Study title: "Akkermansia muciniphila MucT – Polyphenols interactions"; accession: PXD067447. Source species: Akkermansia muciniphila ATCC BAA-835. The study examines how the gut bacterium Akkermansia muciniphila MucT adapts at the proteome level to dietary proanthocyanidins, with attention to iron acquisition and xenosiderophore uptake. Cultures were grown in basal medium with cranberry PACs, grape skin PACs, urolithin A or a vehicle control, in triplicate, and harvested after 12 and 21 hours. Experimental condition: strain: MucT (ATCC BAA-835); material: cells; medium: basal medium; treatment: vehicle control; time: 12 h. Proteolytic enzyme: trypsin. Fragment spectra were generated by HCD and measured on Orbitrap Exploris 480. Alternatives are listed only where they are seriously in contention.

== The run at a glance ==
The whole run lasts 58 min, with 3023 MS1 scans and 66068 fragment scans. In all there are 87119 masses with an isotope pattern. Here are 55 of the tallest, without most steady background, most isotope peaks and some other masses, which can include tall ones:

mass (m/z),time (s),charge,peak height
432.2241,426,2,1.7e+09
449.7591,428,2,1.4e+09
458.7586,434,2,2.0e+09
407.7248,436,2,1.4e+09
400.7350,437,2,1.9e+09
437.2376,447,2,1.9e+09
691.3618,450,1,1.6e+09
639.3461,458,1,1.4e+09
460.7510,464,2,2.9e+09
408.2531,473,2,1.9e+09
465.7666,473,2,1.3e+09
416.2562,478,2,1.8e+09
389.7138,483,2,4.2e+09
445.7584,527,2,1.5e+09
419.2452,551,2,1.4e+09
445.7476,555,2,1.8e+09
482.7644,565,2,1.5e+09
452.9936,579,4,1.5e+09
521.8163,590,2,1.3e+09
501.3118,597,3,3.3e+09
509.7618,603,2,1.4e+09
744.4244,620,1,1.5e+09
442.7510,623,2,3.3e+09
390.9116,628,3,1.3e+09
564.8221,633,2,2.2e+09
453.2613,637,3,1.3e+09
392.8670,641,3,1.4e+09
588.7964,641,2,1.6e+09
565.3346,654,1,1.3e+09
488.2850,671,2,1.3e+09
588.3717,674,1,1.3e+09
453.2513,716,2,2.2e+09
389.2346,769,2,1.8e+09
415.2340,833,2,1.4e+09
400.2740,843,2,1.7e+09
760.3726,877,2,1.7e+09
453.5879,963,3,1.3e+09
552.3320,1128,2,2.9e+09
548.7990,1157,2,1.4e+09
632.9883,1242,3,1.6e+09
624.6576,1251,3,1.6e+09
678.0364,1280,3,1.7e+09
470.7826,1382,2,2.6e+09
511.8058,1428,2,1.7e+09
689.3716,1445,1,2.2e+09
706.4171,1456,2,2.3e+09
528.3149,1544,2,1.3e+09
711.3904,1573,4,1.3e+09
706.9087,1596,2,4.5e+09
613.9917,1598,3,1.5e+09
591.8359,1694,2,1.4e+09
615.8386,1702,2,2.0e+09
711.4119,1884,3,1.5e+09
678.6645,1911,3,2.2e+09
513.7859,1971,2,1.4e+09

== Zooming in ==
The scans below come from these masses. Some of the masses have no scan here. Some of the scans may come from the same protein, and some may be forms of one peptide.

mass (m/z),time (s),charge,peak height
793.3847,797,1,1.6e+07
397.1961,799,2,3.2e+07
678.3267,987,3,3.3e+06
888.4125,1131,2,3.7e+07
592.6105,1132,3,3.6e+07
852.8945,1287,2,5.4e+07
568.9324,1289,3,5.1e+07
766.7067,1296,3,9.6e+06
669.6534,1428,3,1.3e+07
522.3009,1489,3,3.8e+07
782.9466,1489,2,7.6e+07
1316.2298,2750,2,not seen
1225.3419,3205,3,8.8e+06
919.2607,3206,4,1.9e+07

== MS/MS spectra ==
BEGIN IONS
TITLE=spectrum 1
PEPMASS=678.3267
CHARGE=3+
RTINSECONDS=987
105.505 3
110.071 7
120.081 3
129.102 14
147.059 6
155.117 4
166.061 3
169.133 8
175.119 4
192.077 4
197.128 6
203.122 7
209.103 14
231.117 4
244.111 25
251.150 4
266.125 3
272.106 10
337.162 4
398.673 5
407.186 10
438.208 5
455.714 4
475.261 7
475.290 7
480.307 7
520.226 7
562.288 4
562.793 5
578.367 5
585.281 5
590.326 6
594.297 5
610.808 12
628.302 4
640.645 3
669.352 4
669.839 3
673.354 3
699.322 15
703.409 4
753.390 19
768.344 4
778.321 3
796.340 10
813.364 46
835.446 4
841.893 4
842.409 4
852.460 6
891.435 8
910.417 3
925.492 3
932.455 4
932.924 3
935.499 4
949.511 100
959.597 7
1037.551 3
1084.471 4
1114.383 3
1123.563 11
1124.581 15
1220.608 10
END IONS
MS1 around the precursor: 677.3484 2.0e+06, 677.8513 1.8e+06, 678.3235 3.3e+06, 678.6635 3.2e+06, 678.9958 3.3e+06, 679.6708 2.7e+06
Peak annotations: 175.12 [y1], 590.33 [y5], 753.39 [y6], 852.46 [y7], 949.51 [y8], 475.26 [y8++], 1123.56 [y9], 562.29 [y9++], 1220.61 [y10], 610.81 [y10++], 209.10 [b2], 266.13 [b3], 337.16 [b4], 438.21 [b5], 585.28 [b6], 699.32 [b7], 813.36 [b8], 407.19 [b8++], 910.42 [b9], 455.71 [b9++], 1084.47 [b10], 796.34 [b8-NH3], 398.67 [b8-NH3++], 169.13 [internal PV-CO], 197.13 [internal PV], 244.11 [internal PC(pam)-CO], 272.11 [internal PC(pam)], 110.07 [imm H], 120.08 [imm F], 562.79 [y9++ 13C]
Ranking:
- AHGATFNNPC(pam)PVYDAKTR | 90%

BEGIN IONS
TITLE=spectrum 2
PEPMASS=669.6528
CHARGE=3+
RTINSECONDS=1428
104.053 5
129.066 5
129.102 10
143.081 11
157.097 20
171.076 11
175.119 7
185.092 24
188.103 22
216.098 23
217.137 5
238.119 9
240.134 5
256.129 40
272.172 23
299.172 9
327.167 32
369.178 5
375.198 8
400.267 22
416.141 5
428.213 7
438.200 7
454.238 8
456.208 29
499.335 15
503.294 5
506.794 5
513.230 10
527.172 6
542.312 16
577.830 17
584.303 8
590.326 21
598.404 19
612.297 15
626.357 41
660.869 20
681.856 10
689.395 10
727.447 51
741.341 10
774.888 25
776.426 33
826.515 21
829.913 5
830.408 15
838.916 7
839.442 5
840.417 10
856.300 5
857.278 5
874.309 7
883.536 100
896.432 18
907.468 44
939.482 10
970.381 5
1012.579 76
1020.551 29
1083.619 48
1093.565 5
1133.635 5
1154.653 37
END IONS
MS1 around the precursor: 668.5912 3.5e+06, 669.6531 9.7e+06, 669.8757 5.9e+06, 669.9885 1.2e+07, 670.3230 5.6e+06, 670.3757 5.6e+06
Peak annotations: 375.20 [y4], 188.10 [y4++], 503.29 [y5], 590.33 [y6], 689.40 [y7], 776.43 [y8], 907.47 [y9], 454.24 [y9++], 1020.55 [y10], 1133.64 [y11], 681.86 [y13++], 774.89 [y15++], 838.92 [y16++], 896.43 [y17++], 216.10 [b2], 874.31 [b8], 129.10 [y1-H2O], 829.91 [y16-H2O++], 830.41 [y16-NH3++], 856.30 [b8-H2O], 970.38 [b9-NH3], 416.14 [internal GEND], 104.05 [imm M]
Ranking:
- NTDQGENDIIMSVSKNGGK | 50%
- NTDQGENDLIMSVSKNGGK | 50%
These differ only by I and L, which have the same mass.

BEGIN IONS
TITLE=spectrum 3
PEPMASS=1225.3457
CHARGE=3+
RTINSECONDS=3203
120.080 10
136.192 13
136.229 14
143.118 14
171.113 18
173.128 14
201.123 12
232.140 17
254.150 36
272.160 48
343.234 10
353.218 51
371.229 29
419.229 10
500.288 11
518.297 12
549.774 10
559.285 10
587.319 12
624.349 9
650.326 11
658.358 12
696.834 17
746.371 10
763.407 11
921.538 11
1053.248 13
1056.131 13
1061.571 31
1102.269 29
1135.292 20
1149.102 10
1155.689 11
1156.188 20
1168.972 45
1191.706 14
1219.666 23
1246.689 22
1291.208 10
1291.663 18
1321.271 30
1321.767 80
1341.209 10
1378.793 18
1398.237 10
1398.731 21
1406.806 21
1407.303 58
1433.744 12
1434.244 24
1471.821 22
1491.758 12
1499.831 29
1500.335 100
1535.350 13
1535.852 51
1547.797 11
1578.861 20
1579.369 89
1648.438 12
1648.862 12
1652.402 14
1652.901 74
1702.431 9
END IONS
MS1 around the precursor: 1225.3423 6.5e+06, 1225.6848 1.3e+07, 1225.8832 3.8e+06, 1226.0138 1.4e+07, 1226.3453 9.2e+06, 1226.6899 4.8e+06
Peak annotations: 232.14 [y2], 650.33 [y6], 763.41 [y7], 1061.57 [y10], 1246.69 [y12], 1155.69 [y22++], 1321.27 [y25++], 1406.81 [y27++], 1499.83 [y29++], 1535.35 [y30++], 1578.86 [y31++], 1652.40 [y32++], 171.11 [b2], 272.16 [b3], 371.23 [b4], 518.30 [b5], 254.15 [b3-H2O], 353.22 [b4-H2O], 500.29 [b5-H2O], 587.32 [b6-H2O], 658.36 [b7-H2O], 143.12 [a2], 343.23 [a4], 1219.67 [p-NH3+++], 120.08 [imm F], 1156.19 [y22++ 13C], 1321.77 [y25++ 13C], 1407.30 [y27++ 13C], 1500.34 [y29++ 13C]
Ranking:
- AVTVFSAGEGNPYASIRIPALLSIGKGQLLAFAEGR | 90%

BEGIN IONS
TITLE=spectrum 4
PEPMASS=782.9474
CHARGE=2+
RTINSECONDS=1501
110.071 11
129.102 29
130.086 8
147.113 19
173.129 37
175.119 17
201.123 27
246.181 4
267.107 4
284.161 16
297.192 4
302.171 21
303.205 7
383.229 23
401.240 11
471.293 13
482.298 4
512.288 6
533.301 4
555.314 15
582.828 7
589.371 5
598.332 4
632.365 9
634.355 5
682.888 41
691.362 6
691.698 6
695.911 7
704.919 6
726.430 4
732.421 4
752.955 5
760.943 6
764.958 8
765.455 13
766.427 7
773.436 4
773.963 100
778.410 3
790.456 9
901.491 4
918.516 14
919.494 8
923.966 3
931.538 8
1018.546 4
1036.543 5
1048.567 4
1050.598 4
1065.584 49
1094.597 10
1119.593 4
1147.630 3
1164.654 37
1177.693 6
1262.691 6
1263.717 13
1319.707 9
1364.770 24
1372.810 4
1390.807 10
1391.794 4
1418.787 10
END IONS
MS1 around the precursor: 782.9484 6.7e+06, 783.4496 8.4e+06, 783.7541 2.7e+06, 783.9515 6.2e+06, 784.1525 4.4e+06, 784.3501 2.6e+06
Peak annotations: 147.11 [y1], 246.18 [y2], 303.21 [y3], 471.29 [y5], 634.36 [y6], 790.46 [y7], 918.52 [y8], 1065.58 [y9], 533.30 [y9++], 1164.65 [y10], 582.83 [y10++], 1263.72 [y11], 632.37 [y11++], 1364.77 [y12], 682.89 [y12++], 732.42 [y13++], 201.12 [b2], 302.17 [b3], 401.24 [b4], 931.54 [b8], 1094.60 [b9], 1262.69 [b11], 1319.71 [b12], 1418.79 [b13], 129.10 [y1-H2O], 130.09 [y1-NH3], 773.44 [y7-NH3], 901.49 [y8-NH3], 1048.57 [y9-NH3], 1147.63 [y10-NH3], 284.16 [b3-H2O], 383.23 [b4-H2O], 482.30 [b5-H2O], 173.13 [a2]
Ranking:
- TVTVVFQRYPAGVK | 99%

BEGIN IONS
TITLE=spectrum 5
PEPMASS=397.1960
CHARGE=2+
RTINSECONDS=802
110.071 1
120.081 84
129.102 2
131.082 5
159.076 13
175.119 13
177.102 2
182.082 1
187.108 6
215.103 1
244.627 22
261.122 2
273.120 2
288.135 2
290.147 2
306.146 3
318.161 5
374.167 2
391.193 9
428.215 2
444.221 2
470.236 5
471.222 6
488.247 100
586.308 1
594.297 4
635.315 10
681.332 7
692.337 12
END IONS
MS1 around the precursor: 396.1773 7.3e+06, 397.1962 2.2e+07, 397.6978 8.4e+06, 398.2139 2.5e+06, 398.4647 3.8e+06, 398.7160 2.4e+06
Peak annotations: 175.12 [y1], 290.15 [y2], 391.19 [y3], 488.25 [y4], 244.63 [y4++], 635.32 [y5], 318.16 [y5++], 692.34 [y6], 159.08 [b2], 306.15 [b3], 273.12 [y2-NH3], 374.17 [y3-NH3], 470.24 [y4-H2O], 471.22 [y4-NH3], 288.14 [b3-H2O], 131.08 [a2], 120.08 [imm F]
Ranking:
- TGFPTDR | 99%

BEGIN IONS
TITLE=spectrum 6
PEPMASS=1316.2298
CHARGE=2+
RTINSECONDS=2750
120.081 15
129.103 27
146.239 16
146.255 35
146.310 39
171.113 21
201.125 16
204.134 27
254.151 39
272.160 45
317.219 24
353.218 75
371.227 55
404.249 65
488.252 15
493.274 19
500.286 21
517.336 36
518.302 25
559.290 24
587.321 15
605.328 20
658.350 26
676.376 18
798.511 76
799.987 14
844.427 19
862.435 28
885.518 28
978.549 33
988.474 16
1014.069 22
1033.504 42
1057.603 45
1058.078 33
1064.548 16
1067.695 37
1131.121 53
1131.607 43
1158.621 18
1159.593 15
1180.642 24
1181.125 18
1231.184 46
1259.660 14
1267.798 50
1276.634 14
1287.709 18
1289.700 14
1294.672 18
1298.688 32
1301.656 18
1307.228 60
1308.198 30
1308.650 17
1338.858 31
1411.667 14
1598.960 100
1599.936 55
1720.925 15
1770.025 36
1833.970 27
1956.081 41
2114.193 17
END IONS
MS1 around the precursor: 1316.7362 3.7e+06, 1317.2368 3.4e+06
Compared with scan 3, this peptide measures about 1042.57 Da lighter. Recurring here: scan 3's b2, b3, b4 and b5. Moved by the same mass, divided by the ion's charge: that scan's y25++ to 799.99 (y15++ here), y27++ to 885.52 (y17++ here), y29++ to 978.55 (y19++ here), y30++ to 1014.07 (y20++ here), y32++ to 1131.12 (y22++ here).
Peak annotations: 204.13 [y2], 317.22 [y3], 404.25 [y4], 517.34 [y5], 798.51 [y8], 1067.70 [y10], 1267.80 [y12], 1338.86 [y13], 1598.96 [y15], 799.99 [y15++], 1770.03 [y17], 885.52 [y17++], 1956.08 [y19], 978.55 [y19++], 1014.07 [y20++], 2114.19 [y21], 1057.60 [y21++], 1131.12 [y22++], 1180.64 [y23++], 1231.18 [y24++], 171.11 [b2], 272.16 [b3], 371.23 [b4], 518.30 [b5], 605.33 [b6], 676.38 [b7], 862.44 [b9], 1033.50 [b11], 1833.97 [b18], 1058.08 [b21++], 129.10 [y1-H2O], 254.15 [b3-H2O], 353.22 [b4-H2O], 500.29 [b5-H2O], 587.32 [b6-H2O], 658.35 [b7-H2O], 844.43 [b9-H2O], 1307.23 [p-H2O++], 201.13 [internal VT], 120.08 [imm F]
Ranking:
- AVTVFSAGEGNPYASIRIPALLSIGK | 99%

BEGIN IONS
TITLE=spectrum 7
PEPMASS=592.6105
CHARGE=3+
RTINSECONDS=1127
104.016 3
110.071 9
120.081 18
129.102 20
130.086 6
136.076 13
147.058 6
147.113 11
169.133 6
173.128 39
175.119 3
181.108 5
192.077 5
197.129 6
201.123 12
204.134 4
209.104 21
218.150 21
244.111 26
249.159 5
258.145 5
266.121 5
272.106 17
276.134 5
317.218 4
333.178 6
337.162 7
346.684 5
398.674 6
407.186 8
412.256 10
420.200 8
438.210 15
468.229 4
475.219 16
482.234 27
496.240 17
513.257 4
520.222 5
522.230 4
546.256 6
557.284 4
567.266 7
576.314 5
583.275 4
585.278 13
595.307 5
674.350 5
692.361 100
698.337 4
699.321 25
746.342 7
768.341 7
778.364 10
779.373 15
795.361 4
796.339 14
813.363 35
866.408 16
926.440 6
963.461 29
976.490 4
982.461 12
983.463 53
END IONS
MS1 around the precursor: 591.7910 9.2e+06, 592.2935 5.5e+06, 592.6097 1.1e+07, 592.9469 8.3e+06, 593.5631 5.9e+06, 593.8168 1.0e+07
Against scan 1, this peptide measures about 257.15 Da lighter. The peaks in common include scan 1's b2, b3, b4, b5, b6, b7, b8 and b8++. Shifted by that mass, divided by the ion's charge: scan 1's y5 to 333.18 (y3 here), y6 to 496.24 (y4 here), y7 to 595.31 (y5 here), y8 to 692.36 (y6 here), y8++ to 346.68 (y6++ here).
Peak annotations: 147.11 [y1], 218.15 [y2], 333.18 [y3], 496.24 [y4], 595.31 [y5], 692.36 [y6], 346.68 [y6++], 866.41 [y7], 963.46 [y8], 482.23 [y8++], 209.10 [b2], 266.12 [b3], 337.16 [b4], 438.21 [b5], 585.28 [b6], 699.32 [b7], 813.36 [b8], 407.19 [b8++], 129.10 [y1-H2O], 130.09 [y1-NH3], 201.12 [y2-NH3], 674.35 [y6-H2O], 420.20 [b5-H2O], 567.27 [b6-H2O], 795.36 [b8-H2O], 796.34 [b8-NH3], 398.67 [b8-NH3++], 181.11 [a2], 557.28 [a6], 169.13 [internal PV-CO], 197.13 [internal PV], 244.11 [internal PC(pam)-CO], 272.11 [internal PC(pam)], 468.23 [internal PC(pam)PV], 475.22 [internal PVYD], 546.26 [internal PVYDA], 110.07 [imm H], 120.08 [imm F], 136.08 [imm Y]
Ranking:
- AHGATFNNPC(pam)PVYDAK | 90%

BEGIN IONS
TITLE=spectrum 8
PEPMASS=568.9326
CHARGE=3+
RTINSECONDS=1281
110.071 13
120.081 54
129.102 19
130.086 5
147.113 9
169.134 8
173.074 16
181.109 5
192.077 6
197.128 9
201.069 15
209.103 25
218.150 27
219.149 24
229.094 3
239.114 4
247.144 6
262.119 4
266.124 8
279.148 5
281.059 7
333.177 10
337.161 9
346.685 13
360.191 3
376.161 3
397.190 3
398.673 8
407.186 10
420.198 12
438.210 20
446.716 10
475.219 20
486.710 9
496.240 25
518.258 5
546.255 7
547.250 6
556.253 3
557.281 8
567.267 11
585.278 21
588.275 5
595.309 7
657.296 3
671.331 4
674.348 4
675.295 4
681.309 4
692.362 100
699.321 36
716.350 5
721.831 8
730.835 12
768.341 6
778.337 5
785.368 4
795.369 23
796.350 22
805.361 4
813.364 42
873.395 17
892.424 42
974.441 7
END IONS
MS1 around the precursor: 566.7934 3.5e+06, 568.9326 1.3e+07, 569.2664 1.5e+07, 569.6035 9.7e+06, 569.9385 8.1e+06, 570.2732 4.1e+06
Relative to scan 7, this peptide measures about 71.03 Da lighter. The peaks in common include scan 7's b8++, y1, y2, y3, y4, y5, y6 and y6++. Shifted by that mass, divided by the ion's charge: that scan's y7 to 795.37, y8 to 892.42, y8++ to 446.72.
Peak annotations: 147.11 [y1], 218.15 [y2], 333.18 [y3], 496.24 [y4], 595.31 [y5], 692.36 [y6], 346.69 [y6++], 795.37 [y7], 892.42 [y8], 446.72 [y8++], 209.10 [b2], 266.12 [b3], 337.16 [b4], 438.21 [b5], 585.28 [b6], 699.32 [b7], 813.36 [b8], 407.19 [b8++], 129.10 [y1-H2O], 130.09 [y1-NH3], 674.35 [y6-H2O], 778.34 [y7-NH3], 420.20 [b5-H2O], 567.27 [b6-H2O], 681.31 [b7-H2O], 398.67 [b8-NH3++], 181.11 [a2], 557.28 [a6], 671.33 [a7], 785.37 [a8], 169.13 [internal PV-CO], 173.07 [internal PC-CO], 197.13 [internal PV], 201.07 [internal PC], 229.09 [internal NN], 262.12 [internal FN], 360.19 [internal PVY], 376.16 [internal FNN], 397.19 [internal PCPV], 475.22 [internal PVYD], 546.26 [internal PVYDA], 110.07 [imm H], 120.08 [imm F]
Ranking:
- AHGATFNNPCPVYDAK | 99%

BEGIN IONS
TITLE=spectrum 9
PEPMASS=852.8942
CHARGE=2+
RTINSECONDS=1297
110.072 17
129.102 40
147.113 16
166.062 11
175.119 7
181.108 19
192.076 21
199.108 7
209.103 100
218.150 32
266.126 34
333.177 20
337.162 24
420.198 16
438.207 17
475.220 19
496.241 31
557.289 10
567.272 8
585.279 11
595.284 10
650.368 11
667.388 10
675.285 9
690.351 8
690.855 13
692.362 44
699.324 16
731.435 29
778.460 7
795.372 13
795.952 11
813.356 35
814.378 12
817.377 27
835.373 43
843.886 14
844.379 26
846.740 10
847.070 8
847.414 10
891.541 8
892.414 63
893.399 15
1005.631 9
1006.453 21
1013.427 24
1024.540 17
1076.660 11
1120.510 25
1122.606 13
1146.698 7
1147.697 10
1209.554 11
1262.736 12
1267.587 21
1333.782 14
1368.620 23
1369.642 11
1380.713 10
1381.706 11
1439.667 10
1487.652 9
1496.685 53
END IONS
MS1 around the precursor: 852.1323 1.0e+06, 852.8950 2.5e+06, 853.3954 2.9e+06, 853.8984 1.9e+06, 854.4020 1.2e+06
The same neutral mass as scan 8, in a different charge state and at about the same time. The peaks in common include scan 8's b8, y1, y2, y3, y4, y6, y7 and y8.
Peak annotations: 147.11 [y1], 218.15 [y2], 333.18 [y3], 496.24 [y4], 692.36 [y6], 795.37 [y7], 892.41 [y8], 1120.51 [y10], 1267.59 [y11], 1368.62 [y12], 1439.67 [y13], 1496.69 [y14], 817.38 [y15++], 209.10 [b2], 266.13 [b3], 337.16 [b4], 438.21 [b5], 585.28 [b6], 699.32 [b7], 813.36 [b8], 1013.43 [b10], 1209.55 [b12], 1487.65 [b14], 129.10 [y1-H2O], 420.20 [b5-H2O], 567.27 [b6-H2O], 893.40 [b9-NH3], 181.11 [a2], 843.89 [p-H2O++], 844.38 [p-NH3++], 475.22 [internal PVYD], 675.29 [internal PCPVYD], 110.07 [imm H]
Ranking:
- AHGATFNNPCPVYDAK | 99%

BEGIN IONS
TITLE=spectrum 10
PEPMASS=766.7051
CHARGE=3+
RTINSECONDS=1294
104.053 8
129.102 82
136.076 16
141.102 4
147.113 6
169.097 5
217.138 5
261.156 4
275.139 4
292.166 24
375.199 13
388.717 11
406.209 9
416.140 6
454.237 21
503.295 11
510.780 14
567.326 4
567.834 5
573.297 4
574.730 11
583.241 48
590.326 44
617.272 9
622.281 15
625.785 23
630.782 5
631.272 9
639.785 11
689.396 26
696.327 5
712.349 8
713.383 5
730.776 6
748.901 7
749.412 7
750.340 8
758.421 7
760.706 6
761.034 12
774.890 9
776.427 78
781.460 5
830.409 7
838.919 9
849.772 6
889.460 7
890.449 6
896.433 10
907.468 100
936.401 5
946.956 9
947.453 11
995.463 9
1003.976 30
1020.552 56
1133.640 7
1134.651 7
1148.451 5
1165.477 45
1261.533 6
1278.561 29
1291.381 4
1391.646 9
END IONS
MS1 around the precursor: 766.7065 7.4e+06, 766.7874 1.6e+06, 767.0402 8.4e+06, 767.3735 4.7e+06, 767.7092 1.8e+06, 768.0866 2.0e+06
Peak annotations: 147.11 [y1], 261.16 [y3], 375.20 [y4], 503.30 [y5], 590.33 [y6], 689.40 [y7], 776.43 [y8], 388.72 [y8++], 907.47 [y9], 454.24 [y9++], 1020.55 [y10], 510.78 [y10++], 1133.64 [y11], 567.33 [y11++], 774.89 [y15++], 838.92 [y16++], 896.43 [y17++], 946.96 [y18++], 1003.98 [y19++], 712.35 [y20+++], 292.17 [b2], 406.21 [b3], 622.28 [b5], 750.34 [b6], 936.40 [b8], 1165.48 [b10], 583.24 [b10++], 1278.56 [b11], 639.79 [b11++], 1391.65 [b12], 696.33 [b12++], 129.10 [y1-H2O], 573.30 [y6-NH3], 758.42 [y8-H2O], 889.46 [y9-H2O], 890.45 [y9-NH3], 830.41 [y16-NH3++], 995.46 [y19-NH3++], 275.14 [b2-NH3], 1148.45 [b10-NH3], 574.73 [b10-NH3++], 1261.53 [b11-NH3], 630.78 [b11-H2O++], 631.27 [b11-NH3++], 760.71 [p-H2O+++], 761.03 [p-NH3+++], 416.14 [internal GEND], 104.05 [imm M], 136.08 [imm Y], 947.45 [y18++ 13C], 1134.65 [y11 13C]
Ranking:
- YKNTDQGENDIIMSVSKNGGK | 50%
- YKNTDQGENDLIMSVSKNGGK | 50%
These differ only by I and L, which have the same mass.

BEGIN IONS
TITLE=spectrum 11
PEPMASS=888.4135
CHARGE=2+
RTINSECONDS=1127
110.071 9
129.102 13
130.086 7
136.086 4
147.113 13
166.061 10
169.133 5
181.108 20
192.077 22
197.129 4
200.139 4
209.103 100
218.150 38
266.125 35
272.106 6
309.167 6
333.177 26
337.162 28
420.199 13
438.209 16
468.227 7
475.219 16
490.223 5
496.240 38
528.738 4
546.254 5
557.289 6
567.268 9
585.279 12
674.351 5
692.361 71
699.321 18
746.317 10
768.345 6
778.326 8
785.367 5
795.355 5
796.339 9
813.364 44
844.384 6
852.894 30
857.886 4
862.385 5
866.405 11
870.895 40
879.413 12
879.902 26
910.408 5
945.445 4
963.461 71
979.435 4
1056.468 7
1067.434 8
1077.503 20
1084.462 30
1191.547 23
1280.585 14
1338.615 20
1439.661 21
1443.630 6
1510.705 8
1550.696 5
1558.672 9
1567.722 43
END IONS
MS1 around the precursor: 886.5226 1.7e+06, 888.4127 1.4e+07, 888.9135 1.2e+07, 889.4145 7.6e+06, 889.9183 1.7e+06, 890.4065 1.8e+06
Same neutral mass as scan 7, in a different charge state and at about the same time. Recurring here: scan 7's b8, y1, y2, y3, y4, y6, y7 and y8.
Peak annotations: 147.11 [y1], 218.15 [y2], 333.18 [y3], 496.24 [y4], 692.36 [y6], 866.41 [y7], 963.46 [y8], 1077.50 [y9], 1191.55 [y10], 1338.62 [y11], 1439.66 [y12], 1510.71 [y13], 1567.72 [y14], 852.89 [y15++], 209.10 [b2], 266.13 [b3], 337.16 [b4], 438.21 [b5], 585.28 [b6], 699.32 [b7], 813.36 [b8], 910.41 [b9], 1084.46 [b10], 1280.59 [b12], 1558.67 [b14], 129.10 [y1-H2O], 130.09 [y1-NH3], 200.14 [y2-H2O], 674.35 [y6-H2O], 945.45 [y8-H2O], 1550.70 [y14-NH3], 844.38 [y15-NH3++], 420.20 [b5-H2O], 567.27 [b6-H2O], 795.36 [b8-H2O], 796.34 [b8-NH3], 1067.43 [b10-NH3], 181.11 [a2], 309.17 [a4], 785.37 [a8], 1056.47 [a10], 879.41 [p-H2O++], 879.90 [p-NH3++], 169.13 [internal PV-CO], 197.13 [internal PV], 272.11 [internal PC(pam)], 468.23 [internal PC(pam)PV], 475.22 [internal PVYD], 546.25 [internal PVYDA], 746.32 [internal PC(pam)PVYD], 110.07 [imm H]
Ranking:
- AHGATFNNPC(pam)PVYDAK | 90%

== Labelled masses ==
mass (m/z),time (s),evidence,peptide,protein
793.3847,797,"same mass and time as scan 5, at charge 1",TGFPTDR,exo-alpha-sialidase (B2UPI5)
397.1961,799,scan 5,TGFPTDR,exo-alpha-sialidase (B2UPI5)
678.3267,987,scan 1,AHGATFNNPC(pam)PVYDAKTR,exo-alpha-sialidase (B2UPI5)
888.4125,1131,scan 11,AHGATFNNPC(pam)PVYDAK,exo-alpha-sialidase (B2UPI5)
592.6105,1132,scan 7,AHGATFNNPC(pam)PVYDAK,exo-alpha-sialidase (B2UPI5)
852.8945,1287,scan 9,AHGATFNNPCPVYDAK,exo-alpha-sialidase (B2UPI5)
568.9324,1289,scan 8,AHGATFNNPCPVYDAK,exo-alpha-sialidase (B2UPI5)
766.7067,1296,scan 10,YKNTDQGENDIIMSVSKNGGK (I or L uncertain),exo-alpha-sialidase (B2UPI5)
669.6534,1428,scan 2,NTDQGENDIIMSVSKNGGK (I or L uncertain),exo-alpha-sialidase (B2UPI5)
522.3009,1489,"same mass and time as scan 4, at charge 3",TVTVVFQRYPAGVK,exo-alpha-sialidase (B2UPI5)
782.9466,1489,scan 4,TVTVVFQRYPAGVK,exo-alpha-sialidase (B2UPI5)
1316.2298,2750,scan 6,AVTVFSAGEGNPYASIRIPALLSIGK,exo-alpha-sialidase (B2UPI5)
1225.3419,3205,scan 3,AVTVFSAGEGNPYASIRIPALLSIGKGQLLAFAEGR,exo-alpha-sialidase (B2UPI5)
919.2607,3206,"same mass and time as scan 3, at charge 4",AVTVFSAGEGNPYASIRIPALLSIGKGQLLAFAEGR,exo-alpha-sialidase (B2UPI5)

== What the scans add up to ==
- Scans 1, 2, 3, 4, 5, 6, 7, 8, 9, 10 and 11: 8 peptides of exo-alpha-sialidase (Amuc_0625, B2UPI5). These scans cover residues 43-106 and 117-148 of its 419 residues.